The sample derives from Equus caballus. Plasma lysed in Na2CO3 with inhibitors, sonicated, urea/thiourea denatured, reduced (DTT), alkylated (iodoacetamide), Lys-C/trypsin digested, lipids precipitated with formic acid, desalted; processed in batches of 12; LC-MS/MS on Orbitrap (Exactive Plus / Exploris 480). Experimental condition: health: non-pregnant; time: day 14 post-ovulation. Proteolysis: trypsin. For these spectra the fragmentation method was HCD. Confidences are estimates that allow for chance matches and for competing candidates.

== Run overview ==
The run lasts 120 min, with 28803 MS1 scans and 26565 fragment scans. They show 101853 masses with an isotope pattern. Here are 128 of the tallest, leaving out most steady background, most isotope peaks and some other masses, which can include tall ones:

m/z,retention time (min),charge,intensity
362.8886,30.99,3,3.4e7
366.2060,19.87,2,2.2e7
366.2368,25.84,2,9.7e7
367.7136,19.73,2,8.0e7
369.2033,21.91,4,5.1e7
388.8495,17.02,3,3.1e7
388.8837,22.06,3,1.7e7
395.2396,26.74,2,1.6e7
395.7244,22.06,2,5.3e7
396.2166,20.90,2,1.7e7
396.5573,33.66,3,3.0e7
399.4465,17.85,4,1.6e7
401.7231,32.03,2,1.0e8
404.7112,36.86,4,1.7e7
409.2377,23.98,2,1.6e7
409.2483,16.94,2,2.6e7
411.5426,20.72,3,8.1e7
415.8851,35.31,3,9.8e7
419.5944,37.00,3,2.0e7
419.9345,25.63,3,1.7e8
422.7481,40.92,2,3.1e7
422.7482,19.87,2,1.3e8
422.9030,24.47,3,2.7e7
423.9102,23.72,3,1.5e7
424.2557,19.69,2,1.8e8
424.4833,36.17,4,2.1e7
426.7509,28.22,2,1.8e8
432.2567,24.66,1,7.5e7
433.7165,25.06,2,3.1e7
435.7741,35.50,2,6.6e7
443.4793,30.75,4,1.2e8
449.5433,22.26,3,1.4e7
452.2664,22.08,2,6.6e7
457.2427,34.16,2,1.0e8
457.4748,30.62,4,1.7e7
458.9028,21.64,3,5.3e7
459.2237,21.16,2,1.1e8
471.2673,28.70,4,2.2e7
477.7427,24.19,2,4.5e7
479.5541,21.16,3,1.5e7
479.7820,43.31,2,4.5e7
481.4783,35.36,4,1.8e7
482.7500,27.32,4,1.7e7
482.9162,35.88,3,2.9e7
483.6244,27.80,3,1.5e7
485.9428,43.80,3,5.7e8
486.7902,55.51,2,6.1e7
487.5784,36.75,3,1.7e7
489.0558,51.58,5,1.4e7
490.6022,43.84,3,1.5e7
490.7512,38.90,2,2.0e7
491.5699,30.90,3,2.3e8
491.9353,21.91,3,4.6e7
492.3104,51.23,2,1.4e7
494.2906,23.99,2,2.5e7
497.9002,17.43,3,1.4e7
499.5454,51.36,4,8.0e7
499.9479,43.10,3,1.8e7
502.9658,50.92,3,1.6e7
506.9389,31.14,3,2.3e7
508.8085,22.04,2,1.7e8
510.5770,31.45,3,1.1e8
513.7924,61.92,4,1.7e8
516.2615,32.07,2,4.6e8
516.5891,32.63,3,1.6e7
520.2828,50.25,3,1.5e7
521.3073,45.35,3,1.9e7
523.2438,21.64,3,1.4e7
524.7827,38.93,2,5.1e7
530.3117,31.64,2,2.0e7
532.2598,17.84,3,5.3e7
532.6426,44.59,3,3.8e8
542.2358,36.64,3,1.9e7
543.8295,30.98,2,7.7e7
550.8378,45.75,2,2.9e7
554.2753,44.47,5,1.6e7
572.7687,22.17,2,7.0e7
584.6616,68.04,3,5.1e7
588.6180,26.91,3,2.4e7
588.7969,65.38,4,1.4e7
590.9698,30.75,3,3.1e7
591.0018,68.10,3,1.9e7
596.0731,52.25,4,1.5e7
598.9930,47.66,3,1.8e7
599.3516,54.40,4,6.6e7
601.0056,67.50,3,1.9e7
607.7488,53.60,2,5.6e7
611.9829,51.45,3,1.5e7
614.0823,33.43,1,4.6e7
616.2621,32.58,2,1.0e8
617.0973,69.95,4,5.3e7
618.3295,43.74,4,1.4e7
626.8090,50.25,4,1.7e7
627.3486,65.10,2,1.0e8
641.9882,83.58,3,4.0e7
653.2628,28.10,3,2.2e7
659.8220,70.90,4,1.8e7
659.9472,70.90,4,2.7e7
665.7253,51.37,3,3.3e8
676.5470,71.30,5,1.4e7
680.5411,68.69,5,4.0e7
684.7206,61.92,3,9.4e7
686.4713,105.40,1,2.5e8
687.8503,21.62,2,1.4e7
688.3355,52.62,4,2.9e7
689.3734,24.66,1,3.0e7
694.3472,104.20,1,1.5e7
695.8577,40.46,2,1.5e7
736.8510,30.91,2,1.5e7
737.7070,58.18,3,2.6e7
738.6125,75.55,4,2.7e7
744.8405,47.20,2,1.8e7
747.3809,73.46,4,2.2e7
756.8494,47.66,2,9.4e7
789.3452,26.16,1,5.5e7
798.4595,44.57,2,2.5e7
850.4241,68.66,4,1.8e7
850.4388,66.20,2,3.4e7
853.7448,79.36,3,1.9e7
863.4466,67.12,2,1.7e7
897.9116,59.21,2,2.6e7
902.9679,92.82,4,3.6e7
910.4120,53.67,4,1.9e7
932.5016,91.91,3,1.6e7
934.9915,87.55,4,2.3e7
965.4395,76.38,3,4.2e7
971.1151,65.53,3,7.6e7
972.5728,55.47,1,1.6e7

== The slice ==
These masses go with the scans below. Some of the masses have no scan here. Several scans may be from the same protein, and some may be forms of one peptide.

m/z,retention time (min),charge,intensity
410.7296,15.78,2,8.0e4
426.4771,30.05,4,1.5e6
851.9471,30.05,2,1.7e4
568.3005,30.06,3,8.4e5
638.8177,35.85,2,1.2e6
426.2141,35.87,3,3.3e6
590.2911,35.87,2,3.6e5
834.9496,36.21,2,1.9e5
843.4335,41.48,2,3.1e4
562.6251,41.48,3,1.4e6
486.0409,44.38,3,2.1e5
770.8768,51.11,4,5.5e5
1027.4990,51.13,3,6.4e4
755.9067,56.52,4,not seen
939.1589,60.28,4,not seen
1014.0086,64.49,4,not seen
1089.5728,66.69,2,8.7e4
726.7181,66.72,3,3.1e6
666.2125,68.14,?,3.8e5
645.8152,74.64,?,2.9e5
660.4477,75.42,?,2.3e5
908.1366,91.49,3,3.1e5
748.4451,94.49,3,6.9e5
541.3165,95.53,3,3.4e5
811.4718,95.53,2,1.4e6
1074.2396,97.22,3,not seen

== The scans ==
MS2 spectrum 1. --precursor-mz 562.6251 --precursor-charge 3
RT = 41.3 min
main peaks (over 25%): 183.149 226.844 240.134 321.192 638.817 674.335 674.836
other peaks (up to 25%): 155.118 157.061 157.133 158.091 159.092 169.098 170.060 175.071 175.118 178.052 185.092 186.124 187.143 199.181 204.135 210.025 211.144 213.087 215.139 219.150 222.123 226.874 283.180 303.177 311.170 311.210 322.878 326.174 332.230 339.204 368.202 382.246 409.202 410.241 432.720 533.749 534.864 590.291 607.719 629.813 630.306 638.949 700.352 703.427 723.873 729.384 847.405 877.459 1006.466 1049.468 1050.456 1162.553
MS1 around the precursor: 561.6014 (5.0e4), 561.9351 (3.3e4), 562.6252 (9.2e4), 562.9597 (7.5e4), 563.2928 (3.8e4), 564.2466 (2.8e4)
Candidates:
  (-17.03)-QKVAPLSDEFREGAR (prob. 0.99)
Annotated peaks:
m/z 638.817: y_11++
m/z 240.134: b_2
m/z 674.836: y_12++ 13C
m/z 674.335: y_12++
m/z 321.192: b_3-H2O
m/z 183.149: int(PL-CO)
m/z 723.873: y_13++
m/z 175.118: y_1
m/z 339.204: b_3
m/z 432.720: y_7++
m/z 533.749: y_9++
m/z 1049.468: y_9-NH3
m/z 368.202: y_6++
m/z 222.123: b_2-H2O
m/z 590.291: y_10++
m/z 303.177: y_3
m/z 630.306: y_11-NH3++
m/z 410.241: b_4
m/z 1162.553: y_10-NH3
m/z 382.246: a_4
m/z 211.144: int(PL)
m/z 169.098: int(AP)
m/z 311.210: a_3
m/z 629.813: y_11-H2O++
m/z 847.405: y_7-NH3
m/z 158.091: y_1-NH3

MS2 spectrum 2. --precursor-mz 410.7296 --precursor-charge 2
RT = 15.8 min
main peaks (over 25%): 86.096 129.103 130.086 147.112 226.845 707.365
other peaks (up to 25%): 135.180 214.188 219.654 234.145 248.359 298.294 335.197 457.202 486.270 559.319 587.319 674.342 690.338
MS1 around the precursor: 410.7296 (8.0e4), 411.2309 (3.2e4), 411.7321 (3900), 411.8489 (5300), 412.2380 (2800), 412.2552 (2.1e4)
Candidates:
  ITRDTSK (prob. 0.98)
Annotated peaks:
m/z 86.096: imm. L/I
m/z 129.103: y_1-H2O
m/z 130.086: y_1-NH3
m/z 707.365: y_6
m/z 147.112: y_1
m/z 486.270: b_4
m/z 674.342: b_6
m/z 234.145: y_2
m/z 335.197: y_3
m/z 587.319: b_5
m/z 690.338: y_6-NH3
m/z 559.319: a_5

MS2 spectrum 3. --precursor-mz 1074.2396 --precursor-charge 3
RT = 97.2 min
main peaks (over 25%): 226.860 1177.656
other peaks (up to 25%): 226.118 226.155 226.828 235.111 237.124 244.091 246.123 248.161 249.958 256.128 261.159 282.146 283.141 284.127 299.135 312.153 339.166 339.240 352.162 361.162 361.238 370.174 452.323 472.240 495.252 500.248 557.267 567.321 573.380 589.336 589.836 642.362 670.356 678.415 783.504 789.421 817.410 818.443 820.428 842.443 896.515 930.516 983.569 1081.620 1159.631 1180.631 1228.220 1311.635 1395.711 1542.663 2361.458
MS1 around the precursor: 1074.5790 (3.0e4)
Candidates:
  NVSSMC(+57.02)SPNSPVPIKIFAIPPSFAGIFLTK via the M+1 peak (prob. 0.60)
Annotated peaks:
m/z 1177.656: y_11
m/z 589.836: y_11++ 13C
m/z 589.336: y_11++
m/z 339.240: int(PIK)
m/z 678.415: y_6
m/z 370.174: b_4-H2O
m/z 299.135: int(SPN)
m/z 557.267: int(PPSFAG)
m/z 248.161: y_2
m/z 284.127: b_3-NH3
m/z 282.146: int(PPS)
m/z 283.141: b_3-H2O
m/z 495.252: int(PNSPV)
m/z 896.515: y_8
m/z 1159.631: y_11-H2O
m/z 361.238: y_3
m/z 452.323: int(PIKI)
m/z 983.569: y_9
m/z 500.248: int(PPSFA)

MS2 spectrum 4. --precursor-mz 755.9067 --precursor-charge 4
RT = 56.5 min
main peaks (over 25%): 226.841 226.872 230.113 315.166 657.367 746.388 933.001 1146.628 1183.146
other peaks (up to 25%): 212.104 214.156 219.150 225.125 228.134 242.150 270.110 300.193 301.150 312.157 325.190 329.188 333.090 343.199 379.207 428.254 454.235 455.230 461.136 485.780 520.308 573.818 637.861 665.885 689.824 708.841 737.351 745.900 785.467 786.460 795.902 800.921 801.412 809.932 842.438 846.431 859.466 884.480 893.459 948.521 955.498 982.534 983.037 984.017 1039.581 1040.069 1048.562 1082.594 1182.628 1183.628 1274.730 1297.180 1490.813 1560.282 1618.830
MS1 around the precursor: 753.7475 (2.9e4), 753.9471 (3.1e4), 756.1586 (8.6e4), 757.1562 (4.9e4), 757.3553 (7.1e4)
Candidates:
  SVQITQAESLVFVQTDKPTYKPGQTVR (prob. 0.99)
Annotated peaks:
m/z 1146.628: y_10
m/z 315.166: b_3
m/z 657.367: b_6
m/z 933.001: y_16++
m/z 230.113: int(TQ)
m/z 859.466: y_15++
m/z 214.156: int(QI-CO)
m/z 1082.594: y_19++
m/z 1182.628: b_21++
m/z 983.037: y_17++ 13C
m/z 809.932: y_14++
m/z 1274.730: y_11
m/z 637.861: y_11++
m/z 228.134: int(VQ)
m/z 573.818: y_10++
m/z 242.150: int(QI)
m/z 785.467: y_7
m/z 801.412: y_14-NH3++
m/z 329.188: y_6++
m/z 212.104: int(TQ-H2O)
m/z 948.521: y_8
m/z 325.190: int(QIT-H2O)
m/z 300.193: int(SLV)
m/z 982.534: y_17++
m/z 1490.813: y_13
m/z 343.199: int(QIT)
m/z 301.150: int(TQA)
m/z 428.254: b_4
m/z 800.921: y_14-H2O++
m/z 745.900: y_13++
m/z 1297.180: y_23++

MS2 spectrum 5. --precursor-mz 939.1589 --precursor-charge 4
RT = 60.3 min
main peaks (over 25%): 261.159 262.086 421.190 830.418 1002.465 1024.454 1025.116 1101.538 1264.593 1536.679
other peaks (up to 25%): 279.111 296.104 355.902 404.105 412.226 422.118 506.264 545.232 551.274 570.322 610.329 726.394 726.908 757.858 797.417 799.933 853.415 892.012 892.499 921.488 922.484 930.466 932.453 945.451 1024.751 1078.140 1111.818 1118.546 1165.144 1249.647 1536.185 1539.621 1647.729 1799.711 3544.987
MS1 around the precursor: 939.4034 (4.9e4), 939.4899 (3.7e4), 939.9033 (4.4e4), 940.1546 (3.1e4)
Candidates:
  FIC(+57.02)TC(+57.02)PDGFQGRLC(+57.02)EIGSDDC(+57.02)YVGDGYSYRGK via the M+1 peak (prob. 0.90)
Annotated peaks:
m/z 1002.465: y_9
m/z 830.418: y_7
m/z 1101.538: y_10
m/z 261.159: b_2
m/z 1536.679: y_27++ 13C
m/z 421.190: b_3
m/z 1264.593: y_11
m/z 262.086: int(C(+57.02)T)
m/z 1024.454: y_27+++
m/z 404.105: int(C(+57.02)TC(+57.02)-H2O)
m/z 945.451: y_8
m/z 610.329: y_5
m/z 422.118: int(C(+57.02)TC(+57.02))
m/z 551.274: y_10++
m/z 1536.185: y_27++
m/z 506.264: y_4-NH3

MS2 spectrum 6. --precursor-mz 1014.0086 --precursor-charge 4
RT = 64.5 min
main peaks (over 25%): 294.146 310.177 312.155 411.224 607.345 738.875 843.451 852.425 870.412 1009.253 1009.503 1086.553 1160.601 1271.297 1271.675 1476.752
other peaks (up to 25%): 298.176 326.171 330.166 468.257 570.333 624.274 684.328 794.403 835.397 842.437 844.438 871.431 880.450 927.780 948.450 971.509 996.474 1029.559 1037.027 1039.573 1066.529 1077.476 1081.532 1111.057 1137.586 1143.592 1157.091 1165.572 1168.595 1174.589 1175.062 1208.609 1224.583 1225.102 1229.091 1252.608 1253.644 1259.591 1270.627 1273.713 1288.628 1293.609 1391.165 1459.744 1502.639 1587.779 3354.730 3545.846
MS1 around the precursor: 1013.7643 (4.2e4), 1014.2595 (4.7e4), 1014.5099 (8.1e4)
Candidates:
  EISVSWLRDGKPVESGFTTEEVQ(+0.98)PQNKESWPVTYK via the M+1 peak (prob. 0.45)
  EISVSWLRDGKPVESGFTTEEVQPQNKESWPVTYK via the M+2 peak (prob. 0.45)
The extra dalton could be deamidation or an isotope peak.
Annotated peaks, taking the likeliest candidate:
m/z 607.345: y_5
m/z 1476.752: y_12
m/z 1271.675: b_11
m/z 411.224: y_3
m/z 1009.503: y_8
m/z 738.875: y_12++
m/z 312.155: b_3-H2O
m/z 1086.553: b_9
m/z 310.177: y_2
m/z 1009.253: precursor-H2O++++
m/z 880.450: y_7
m/z 1288.628: b_23++
m/z 1270.627: y_33+++
m/z 1174.589: b_21++
m/z 927.780: y_24+++
m/z 330.166: b_3
m/z 794.403: y_13-H2O++
m/z 1391.165: y_24++
m/z 326.171: int(PVE)
m/z 1208.609: y_31+++
m/z 684.328: b_6-H2O
m/z 842.437: b_15++
m/z 1587.779: y_13-H2O
m/z 1143.592: b_10
m/z 1165.572: b_21-H2O++
m/z 1137.586: y_9
m/z 1037.027: b_19-NH3++
m/z 298.176: int(PVT)
m/z 468.257: int(PQNK)

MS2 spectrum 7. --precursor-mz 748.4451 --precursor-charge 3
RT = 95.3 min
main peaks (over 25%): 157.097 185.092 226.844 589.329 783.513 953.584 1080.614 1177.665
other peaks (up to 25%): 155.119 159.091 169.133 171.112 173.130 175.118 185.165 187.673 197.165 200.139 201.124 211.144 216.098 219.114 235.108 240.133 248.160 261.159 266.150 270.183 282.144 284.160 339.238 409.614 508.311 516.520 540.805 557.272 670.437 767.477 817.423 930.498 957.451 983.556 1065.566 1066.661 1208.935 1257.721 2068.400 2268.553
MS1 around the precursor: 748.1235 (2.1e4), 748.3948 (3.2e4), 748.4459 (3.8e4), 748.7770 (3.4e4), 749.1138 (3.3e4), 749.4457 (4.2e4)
Candidates:
  SPVPIKIFAIPPSFAGIFLTK (prob. 0.90)
Annotated peaks:
m/z 589.329: y_11++
m/z 1177.665: y_11
m/z 1080.614: y_10
m/z 185.092: b_2
m/z 157.097: a_2
m/z 953.584: b_9
m/z 248.160: y_2
m/z 339.238: int(PIK)
m/z 284.160: b_3
m/z 508.311: y_4
m/z 1066.661: b_10
m/z 983.556: y_9
m/z 266.150: b_3-H2O
m/z 557.272: int(PPSFAG)
m/z 540.805: y_10++
m/z 282.144: int(PPS)

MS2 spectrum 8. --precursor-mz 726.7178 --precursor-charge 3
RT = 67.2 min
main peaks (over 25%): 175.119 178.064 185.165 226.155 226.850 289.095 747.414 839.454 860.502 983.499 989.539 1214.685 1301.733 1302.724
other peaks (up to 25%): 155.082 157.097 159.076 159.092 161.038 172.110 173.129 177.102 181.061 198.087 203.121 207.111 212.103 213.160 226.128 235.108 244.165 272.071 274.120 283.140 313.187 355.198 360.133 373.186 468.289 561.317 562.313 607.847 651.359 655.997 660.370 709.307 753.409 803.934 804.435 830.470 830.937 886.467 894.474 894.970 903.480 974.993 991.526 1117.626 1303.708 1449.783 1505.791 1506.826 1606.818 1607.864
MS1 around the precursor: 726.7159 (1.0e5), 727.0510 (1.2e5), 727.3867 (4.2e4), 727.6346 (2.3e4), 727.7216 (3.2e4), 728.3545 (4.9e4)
Candidates:
  LVC(+57.02)QATGFSPKEISVSWLR (prob. 0.99)
Annotated peaks:
m/z 185.165: a_2
m/z 1214.685: y_10
m/z 289.095: int(C(+57.02)Q)
m/z 989.539: y_8
m/z 839.454: y_15++
m/z 747.414: y_6
m/z 226.155: int(PK)
m/z 860.502: y_7
m/z 983.499: y_17++
m/z 1301.733: y_11
m/z 175.119: y_1
m/z 561.317: y_4
m/z 213.160: b_2
m/z 804.435: y_14++ 13C
m/z 903.480: y_16++
m/z 1117.626: y_9
m/z 607.847: y_10++
m/z 1505.791: y_13
m/z 803.934: y_14++
m/z 894.970: y_16-NH3++
m/z 360.133: int(C(+57.02)QA)
m/z 159.092: imm. W
m/z 753.409: y_13++
m/z 660.370: y_5
m/z 235.108: int(FS)
m/z 207.111: int(FS-CO)
m/z 651.359: y_11++
m/z 655.997: y_17+++
m/z 274.120: int(SW)
m/z 894.474: y_16-H2O++
m/z 159.076: int(TG)
m/z 974.993: y_17-NH3++
m/z 830.937: y_15-NH3++
m/z 313.187: int(SPK)
m/z 373.186: b_3
m/z 355.198: int(PKE)

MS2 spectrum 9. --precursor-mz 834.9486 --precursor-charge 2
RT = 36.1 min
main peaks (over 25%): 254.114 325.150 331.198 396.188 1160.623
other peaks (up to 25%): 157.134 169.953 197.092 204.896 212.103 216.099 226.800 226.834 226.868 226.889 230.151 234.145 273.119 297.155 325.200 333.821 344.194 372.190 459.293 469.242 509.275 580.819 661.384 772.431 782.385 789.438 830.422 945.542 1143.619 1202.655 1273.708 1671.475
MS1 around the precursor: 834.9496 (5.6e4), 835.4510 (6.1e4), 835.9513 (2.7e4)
Candidates:
  VN(-17.03)GAAISQGVQTTKPSK (prob. 0.75)
Annotated peaks:
m/z 325.150: b_4
m/z 396.188: b_5
m/z 254.114: b_3
m/z 1160.623: y_11
m/z 331.198: y_3
m/z 945.542: y_9
m/z 459.293: y_4
m/z 1273.708: y_12
m/z 297.155: a_4
m/z 661.384: y_6
m/z 509.275: b_6
m/z 580.819: y_11++
m/z 234.145: y_2
m/z 273.119: int(SQG)
m/z 216.099: int(SQ)
m/z 197.092: b_2
m/z 372.190: int(SQGV)
m/z 230.151: int(TK)

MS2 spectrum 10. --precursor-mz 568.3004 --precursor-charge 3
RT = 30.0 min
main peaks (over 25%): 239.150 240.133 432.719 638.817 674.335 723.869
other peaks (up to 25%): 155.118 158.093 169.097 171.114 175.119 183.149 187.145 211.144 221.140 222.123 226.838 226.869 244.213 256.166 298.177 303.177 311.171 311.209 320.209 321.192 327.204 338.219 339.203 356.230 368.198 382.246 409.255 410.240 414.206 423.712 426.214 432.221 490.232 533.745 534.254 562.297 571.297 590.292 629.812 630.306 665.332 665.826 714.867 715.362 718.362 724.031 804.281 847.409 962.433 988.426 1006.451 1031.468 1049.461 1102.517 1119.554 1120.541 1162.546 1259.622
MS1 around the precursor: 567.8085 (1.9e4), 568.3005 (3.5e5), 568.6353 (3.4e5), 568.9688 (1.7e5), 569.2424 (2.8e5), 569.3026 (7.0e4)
Compared with scan 1, this peptide measures about 17.03 Da heavier. Shared peaks include that scan's y_3, y_6++, y_7++, y_9++, y_10++, y_11++, y_12++ and y_13++. Shifted by that mass: that scan's b_3 to 356.230.
Candidates:
  QKVAPLSDEFREGAR (prob. 0.99)
Annotated peaks:
m/z 638.817: y_11++
m/z 674.335: y_12++
m/z 723.869: y_13++
m/z 239.150: b_2-H2O
m/z 240.133: b_2-NH3
m/z 432.719: y_7++
m/z 183.149: int(PL-CO)
m/z 1049.461: y_9-NH3
m/z 175.119: y_1
m/z 562.297: precursor-H2O+++
m/z 339.203: b_3-NH3
m/z 368.198: y_6++
m/z 630.306: y_11-NH3++
m/z 303.177: y_3
m/z 590.292: y_10++
m/z 533.745: y_9++
m/z 1162.546: y_10-NH3
m/z 410.240: b_4-NH3
m/z 211.144: int(PL)
m/z 169.097: int(AP)
m/z 356.230: b_3
m/z 665.826: y_12-NH3++
m/z 962.433: y_8-NH3
m/z 718.362: y_6-NH3
m/z 665.332: y_12-H2O++
m/z 847.409: y_7-NH3
m/z 409.255: b_4-H2O
m/z 629.812: y_11-H2O++
m/z 432.221: y_4
m/z 338.219: b_3-H2O
m/z 571.297: y_5-NH3
m/z 158.093: y_1-NH3
m/z 171.114: int(VA)
m/z 423.712: y_7-H2O++
m/z 715.362: y_13-NH3++
m/z 490.232: y_8++
m/z 298.177: int(PLS)
m/z 714.867: y_13-H2O++
m/z 414.206: y_4-H2O

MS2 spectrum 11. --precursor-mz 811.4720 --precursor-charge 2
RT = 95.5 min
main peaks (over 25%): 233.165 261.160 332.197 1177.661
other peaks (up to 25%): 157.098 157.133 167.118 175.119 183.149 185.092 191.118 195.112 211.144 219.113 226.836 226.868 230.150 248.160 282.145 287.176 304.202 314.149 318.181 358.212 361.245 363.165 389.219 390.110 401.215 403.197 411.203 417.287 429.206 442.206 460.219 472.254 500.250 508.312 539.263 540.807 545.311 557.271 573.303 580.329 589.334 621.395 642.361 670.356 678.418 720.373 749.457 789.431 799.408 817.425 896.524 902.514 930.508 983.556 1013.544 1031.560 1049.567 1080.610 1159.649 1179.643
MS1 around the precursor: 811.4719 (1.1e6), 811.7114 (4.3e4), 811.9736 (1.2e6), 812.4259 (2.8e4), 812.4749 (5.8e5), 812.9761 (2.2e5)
Compared with scan 7, the neutral mass is about 621.38 Da lighter. The peaks in common include that scan's y_2, y_4, y_9, y_10, y_10++, y_11 and y_11++. Moved by the same mass: that scan's b_9 to 332.197 (b_3 here).
Candidates:
  IFAIPPSFAGIFLTK (prob. 0.99)
Annotated peaks:
m/z 261.160: b_2
m/z 332.197: b_3
m/z 1177.661: y_11
m/z 233.165: a_2
m/z 589.334: y_11++
m/z 1080.610: y_10
m/z 983.556: y_9
m/z 248.160: y_2
m/z 557.271: int(PPSFAG)
m/z 508.312: y_4
m/z 678.418: y_6
m/z 219.113: int(FA)
m/z 500.250: int(PPSFA)
m/z 749.457: y_7
m/z 1159.649: y_11-H2O
m/z 540.807: y_10++
m/z 282.145: int(PPS)
m/z 896.524: y_8
m/z 361.245: y_3
m/z 185.092: int(PS)
m/z 183.149: int(IP-CO)
m/z 211.144: int(IP)
m/z 460.219: int(PSFAG)
m/z 573.303: int(PSFAGI)
m/z 318.181: int(GIF)
m/z 389.219: int(FAGI)
m/z 195.112: int(PP)
m/z 621.395: y_5
m/z 230.150: y_2-H2O
m/z 191.118: int(FA-CO)
m/z 580.329: y_11-H2O++
m/z 157.098: int(PS-CO)
m/z 403.197: int(PSFA)
m/z 304.202: a_3
m/z 167.118: int(PP-CO)
m/z 363.165: int(SFAG)

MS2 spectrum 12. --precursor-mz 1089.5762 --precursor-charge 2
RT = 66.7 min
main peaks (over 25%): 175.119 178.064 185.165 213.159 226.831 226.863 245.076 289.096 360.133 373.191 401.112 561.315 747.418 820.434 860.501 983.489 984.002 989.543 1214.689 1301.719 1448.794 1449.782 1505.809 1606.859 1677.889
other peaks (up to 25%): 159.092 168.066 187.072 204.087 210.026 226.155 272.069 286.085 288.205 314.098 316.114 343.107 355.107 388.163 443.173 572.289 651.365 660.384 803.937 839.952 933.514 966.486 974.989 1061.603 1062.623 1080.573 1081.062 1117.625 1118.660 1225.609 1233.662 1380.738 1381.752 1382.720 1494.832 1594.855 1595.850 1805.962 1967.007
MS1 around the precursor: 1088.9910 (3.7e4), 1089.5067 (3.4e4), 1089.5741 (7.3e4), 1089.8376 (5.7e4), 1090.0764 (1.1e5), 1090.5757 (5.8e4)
The same neutral mass as scan 8, at another charge. The peaks in common include scan 8's y_8, y_9, y_10, y_11, y_11++, y_13, y_14++ and y_17++.
Candidates:
  LVC(+57.02)QATGFSPKEISVSWLR (prob. 0.99)
Annotated peaks:
m/z 1214.689: y_10
m/z 289.096: int(C(+57.02)Q)
m/z 1505.809: y_13
m/z 1301.719: y_11
m/z 1606.859: y_14
m/z 175.119: y_1
m/z 1677.889: y_15
m/z 747.418: y_6
m/z 860.501: y_7
m/z 185.165: a_2
m/z 360.133: int(C(+57.02)QA)
m/z 213.159: b_2
m/z 983.489: y_17++
m/z 1448.794: y_12
m/z 561.315: y_4
m/z 373.191: b_3
m/z 989.543: y_8
m/z 226.155: int(PK)
m/z 1805.962: y_16
m/z 572.289: b_5
m/z 1080.573: precursor-H2O++
m/z 288.205: y_2
m/z 660.384: y_5
m/z 1081.062: precursor-NH3++
m/z 803.937: y_14++
m/z 651.365: y_11++
m/z 159.092: imm. W
m/z 1117.625: y_9
m/z 388.163: int(VC(+57.02)Q)
m/z 974.989: y_17-NH3++

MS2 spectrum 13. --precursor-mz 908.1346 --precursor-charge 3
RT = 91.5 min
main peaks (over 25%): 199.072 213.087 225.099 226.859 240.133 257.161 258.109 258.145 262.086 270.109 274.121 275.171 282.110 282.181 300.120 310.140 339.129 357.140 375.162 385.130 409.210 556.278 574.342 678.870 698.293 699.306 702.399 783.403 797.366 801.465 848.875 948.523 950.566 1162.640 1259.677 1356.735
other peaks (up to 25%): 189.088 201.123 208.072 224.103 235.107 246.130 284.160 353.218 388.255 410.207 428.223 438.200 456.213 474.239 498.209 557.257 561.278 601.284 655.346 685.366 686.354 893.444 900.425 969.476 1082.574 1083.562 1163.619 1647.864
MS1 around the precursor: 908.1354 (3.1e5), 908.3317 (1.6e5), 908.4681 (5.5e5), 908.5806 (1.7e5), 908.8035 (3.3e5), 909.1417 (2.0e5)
Candidates:
  ESASVTC(+57.02)LVKGFSPPDVFVQWLQK (prob. 0.90)
Annotated peaks:
m/z 678.870: y_11++
m/z 1259.677: y_10
m/z 258.145: y_2-NH3
m/z 357.140: b_4-H2O
m/z 1356.735: y_11
m/z 199.072: b_2-H2O
m/z 948.523: y_7
m/z 310.140: int(PPD)
m/z 702.399: y_5
m/z 574.342: y_4
m/z 556.278: int(PPDVF)
m/z 801.465: y_6
m/z 409.210: int(PPDV)
m/z 275.171: y_2
m/z 257.161: y_2-H2O
m/z 270.109: b_3-H2O
m/z 1162.640: y_9
m/z 388.255: y_3
m/z 474.239: int(VTC(+57.02)L)
m/z 189.088: a_2
m/z 456.213: b_5-H2O
m/z 685.366: y_5-NH3
m/z 686.354: int(PDVFVQ)
m/z 557.257: b_6-H2O
m/z 1647.864: y_14
m/z 655.346: int(PPDVFV)

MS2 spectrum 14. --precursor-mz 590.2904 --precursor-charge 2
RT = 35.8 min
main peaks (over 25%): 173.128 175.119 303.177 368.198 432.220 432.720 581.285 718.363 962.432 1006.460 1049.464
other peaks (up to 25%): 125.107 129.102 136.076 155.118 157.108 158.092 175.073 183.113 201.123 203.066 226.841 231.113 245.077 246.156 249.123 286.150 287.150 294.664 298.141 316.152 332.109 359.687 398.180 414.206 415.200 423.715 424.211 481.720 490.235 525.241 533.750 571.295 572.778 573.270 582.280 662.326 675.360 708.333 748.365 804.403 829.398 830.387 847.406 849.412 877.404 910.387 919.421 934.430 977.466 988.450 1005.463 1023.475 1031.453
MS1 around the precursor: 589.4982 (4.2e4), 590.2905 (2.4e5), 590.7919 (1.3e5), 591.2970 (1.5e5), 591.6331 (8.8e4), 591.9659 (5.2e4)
Against scan 10, this peptide measures about 523.31 Da lighter. Recurring here: scan 10's y_1, y_3, y_4, y_6++, y_7++, y_8++ and y_9++.
Candidates:
  LSDEFREGAR (prob. 0.99)
Annotated peaks:
m/z 432.720: y_7++
m/z 175.119: y_1
m/z 1049.464: y_9-NH3
m/z 368.198: y_6++
m/z 303.177: y_3
m/z 581.285: precursor-H2O++
m/z 718.363: y_6-NH3
m/z 173.128: a_2
m/z 962.432: y_8-NH3
m/z 432.220: y_4
m/z 847.406: y_7-NH3
m/z 977.466: a_9
m/z 571.295: y_5-NH3
m/z 1005.463: b_9
m/z 158.092: y_1-NH3
m/z 201.123: b_2
m/z 533.750: y_9++
m/z 490.235: y_8++
m/z 424.211: y_7-NH3++
m/z 423.715: y_7-H2O++
m/z 332.109: int(SDE)
m/z 203.066: int(SD)
m/z 877.404: b_7
m/z 849.412: a_7
m/z 298.141: b_3-H2O
m/z 748.365: b_6
m/z 245.077: int(DE)
m/z 286.150: y_3-NH3
m/z 934.430: b_8
m/z 294.664: y_5++
m/z 316.152: b_3
m/z 414.206: y_4-H2O
m/z 481.720: y_8-NH3++
m/z 175.073: int(SD-CO)
m/z 246.156: y_2
m/z 157.108: y_1-H2O
m/z 183.113: b_2-H2O
m/z 359.687: y_6-NH3++
m/z 525.241: y_9-NH3++

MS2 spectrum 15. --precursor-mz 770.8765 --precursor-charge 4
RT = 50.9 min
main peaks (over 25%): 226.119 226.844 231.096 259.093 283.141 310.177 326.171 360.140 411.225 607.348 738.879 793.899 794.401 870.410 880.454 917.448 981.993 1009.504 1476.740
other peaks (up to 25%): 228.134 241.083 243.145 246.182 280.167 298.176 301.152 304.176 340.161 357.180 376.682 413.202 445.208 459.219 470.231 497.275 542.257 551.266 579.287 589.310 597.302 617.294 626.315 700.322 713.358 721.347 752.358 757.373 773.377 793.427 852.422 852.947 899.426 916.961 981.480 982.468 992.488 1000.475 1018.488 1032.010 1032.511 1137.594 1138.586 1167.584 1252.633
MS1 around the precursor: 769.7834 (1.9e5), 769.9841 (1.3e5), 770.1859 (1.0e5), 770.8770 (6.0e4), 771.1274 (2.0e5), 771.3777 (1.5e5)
Candidates:
  DGKPVESGFTTEEVQPQNKESWPVTYK (prob. 0.99)
Annotated peaks:
m/z 607.348: y_5
m/z 738.879: y_12++
m/z 917.448: b_9
m/z 1476.740: y_12
m/z 411.225: y_3
m/z 794.401: y_13-NH3++
m/z 231.096: int(TE)
m/z 310.177: y_2
m/z 283.141: b_3-H2O
m/z 226.119: int(QP)
m/z 326.171: int(PVE)
m/z 360.140: int(TEE)
m/z 793.899: y_13-H2O++
m/z 1009.504: y_8
m/z 259.093: int(EE)
m/z 880.454: y_7
m/z 340.161: int(PQN)
m/z 793.427: y_6
m/z 1032.511: y_17++ 13C
m/z 298.176: int(PVT)
m/z 626.315: b_6
m/z 1000.475: b_10-H2O
m/z 617.294: int(PVESGF)
m/z 551.266: b_11-H2O++
m/z 413.202: int(PVES)
m/z 981.480: y_16++
m/z 1018.488: b_10
m/z 1032.010: y_17++
m/z 916.961: y_15++
m/z 497.275: b_5
m/z 228.134: int(VQ)
m/z 376.682: b_8-H2O++
m/z 713.358: b_7
m/z 241.083: int(EE-H2O)
m/z 992.488: y_8-NH3
m/z 597.302: int(PQNKE)
m/z 752.358: b_8-H2O
m/z 280.167: int(PVT-H2O)
m/z 1137.594: y_9
m/z 301.152: b_3
m/z 243.145: int(NK)
m/z 459.219: b_9++
m/z 899.426: b_9-H2O
m/z 357.180: b_7++
m/z 304.176: y_5++

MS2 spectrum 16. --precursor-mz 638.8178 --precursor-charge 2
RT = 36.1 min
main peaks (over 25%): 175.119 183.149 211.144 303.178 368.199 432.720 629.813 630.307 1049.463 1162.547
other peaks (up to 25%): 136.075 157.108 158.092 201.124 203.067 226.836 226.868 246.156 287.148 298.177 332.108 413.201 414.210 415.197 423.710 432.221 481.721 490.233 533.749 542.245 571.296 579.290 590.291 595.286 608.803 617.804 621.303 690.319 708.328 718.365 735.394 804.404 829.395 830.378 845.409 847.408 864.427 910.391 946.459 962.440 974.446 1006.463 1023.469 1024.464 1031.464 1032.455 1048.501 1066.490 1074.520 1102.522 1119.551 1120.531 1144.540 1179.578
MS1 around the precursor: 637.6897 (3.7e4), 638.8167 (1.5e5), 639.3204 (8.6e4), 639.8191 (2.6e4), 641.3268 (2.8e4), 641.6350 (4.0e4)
Relative to scan 14, this peptide measures about 97.05 Da heavier. The two peak together, so the shorter may have broken off the longer in the ion source. The peaks in common include that scan's y_1, y_2, y_3, y_4, y_6++, y_7++, y_8++ and y_9++. Shifted by that mass: scan 14's b_2 to 298.177 (b_3 here), b_3 to 413.201 (b_4 here), b_6 to 845.409 (b_7 here), b_7 to 974.446 (b_8 here), b_9 to 1102.522 (b_10 here).
Candidates:
  PLSDEFREGAR (prob. 0.99)
Annotated peaks:
m/z 183.149: a_2
m/z 432.720: y_7++
m/z 1049.463: y_9-NH3
m/z 175.119: y_1
m/z 630.307: precursor-NH3++
m/z 303.178: y_3
m/z 629.813: precursor-H2O++
m/z 211.144: b_2
m/z 1162.547: y_10-NH3
m/z 368.199: y_6++
m/z 847.408: y_7-NH3
m/z 590.291: y_10++
m/z 533.749: y_9++
m/z 1074.520: a_10
m/z 718.365: y_6-NH3
m/z 432.221: y_4
m/z 962.440: y_8-NH3
m/z 1102.522: b_10
m/z 423.710: y_7-H2O++
m/z 413.201: b_4
m/z 158.092: y_1-NH3
m/z 1066.490: y_9
m/z 974.446: b_8
m/z 490.233: y_8++
m/z 414.210: y_4-H2O
m/z 845.409: b_7
m/z 946.459: a_8
m/z 332.108: int(SDE)
m/z 735.394: y_6
m/z 571.296: y_5-NH3
m/z 246.156: y_2
m/z 298.177: b_3
m/z 864.427: y_7
m/z 415.197: y_4-NH3
m/z 203.067: int(SD)
m/z 481.721: y_8-NH3++
m/z 201.124: int(LS)
m/z 542.245: b_5
m/z 1179.578: y_10
m/z 157.108: y_1-H2O

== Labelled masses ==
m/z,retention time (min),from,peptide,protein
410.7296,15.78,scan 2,ITRDTSK,-
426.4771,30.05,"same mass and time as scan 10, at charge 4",QKVAPLSDEFREGAR,APOA1
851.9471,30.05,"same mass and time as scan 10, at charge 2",QKVAPLSDEFREGAR,APOA1
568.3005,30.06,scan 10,QKVAPLSDEFREGAR,APOA1
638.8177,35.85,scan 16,PLSDEFREGAR,APOA1
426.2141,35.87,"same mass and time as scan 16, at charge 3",PLSDEFREGAR,APOA1
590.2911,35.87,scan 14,LSDEFREGAR,APOA1
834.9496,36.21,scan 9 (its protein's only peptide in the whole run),VN(-17.03)GAAISQGVQTTKPSK (uncertain),"IGL, if the peptide is right (rests on one peptide)"
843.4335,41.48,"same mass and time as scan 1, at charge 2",(-17.03)-QKVAPLSDEFREGAR,APOA1
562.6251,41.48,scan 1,(-17.03)-QKVAPLSDEFREGAR,APOA1
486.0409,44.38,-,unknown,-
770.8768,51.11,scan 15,DGKPVESGFTTEEVQPQNKESWPVTYK,IGHM
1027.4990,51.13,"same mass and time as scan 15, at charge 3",DGKPVESGFTTEEVQPQNKESWPVTYK,IGHM
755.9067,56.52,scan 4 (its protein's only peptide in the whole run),SVQITQAESLVFVQTDKPTYKPGQTVR,Pregnancy zone protein (F6REX3) (rests on one peptide)
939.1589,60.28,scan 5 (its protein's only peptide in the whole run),FIC(+57.02)TC(+57.02)PDGFQGRLC(+57.02)EIGSDDC(+57.02)YVGDGYSYRGK via the M+1 peak,HABP2 (rests on one peptide)
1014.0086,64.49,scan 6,EISVSWLRDGKPVESGFTTEEVQ(+0.98)PQNKESWPVTYK via the M+1 peak (uncertain),IGHM
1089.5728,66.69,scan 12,LVC(+57.02)QATGFSPKEISVSWLR,IGHM
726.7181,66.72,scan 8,LVC(+57.02)QATGFSPKEISVSWLR,IGHM
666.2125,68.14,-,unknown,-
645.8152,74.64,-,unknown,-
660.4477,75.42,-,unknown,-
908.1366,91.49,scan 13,ESASVTC(+57.02)LVKGFSPPDVFVQWLQK,IGHM
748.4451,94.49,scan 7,SPVPIKIFAIPPSFAGIFLTK,IGHM
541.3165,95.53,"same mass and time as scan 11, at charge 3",IFAIPPSFAGIFLTK,IGHM
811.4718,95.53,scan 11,IFAIPPSFAGIFLTK,IGHM
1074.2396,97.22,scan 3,NVSSMC(+57.02)SPNSPVPIKIFAIPPSFAGIFLTK via the M+1 peak (uncertain),"IGHM, if the peptide is right"

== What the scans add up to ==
- Scans 1, 10, 14 and 16: 3 peptides of Apolipoprotein A-I (APOA1, F6Z2L5). These scans cover residues 111-125 of its 237 residues.
- Scans 6, 7, 8, 11, 12, 13 and 15: 6 peptides of Ig mu chain C region (IGHM, A0A3Q2H908). These scans cover residues 259-304, 345-365 and 472-495 of its 601 residues. Scan 3 may belong here too.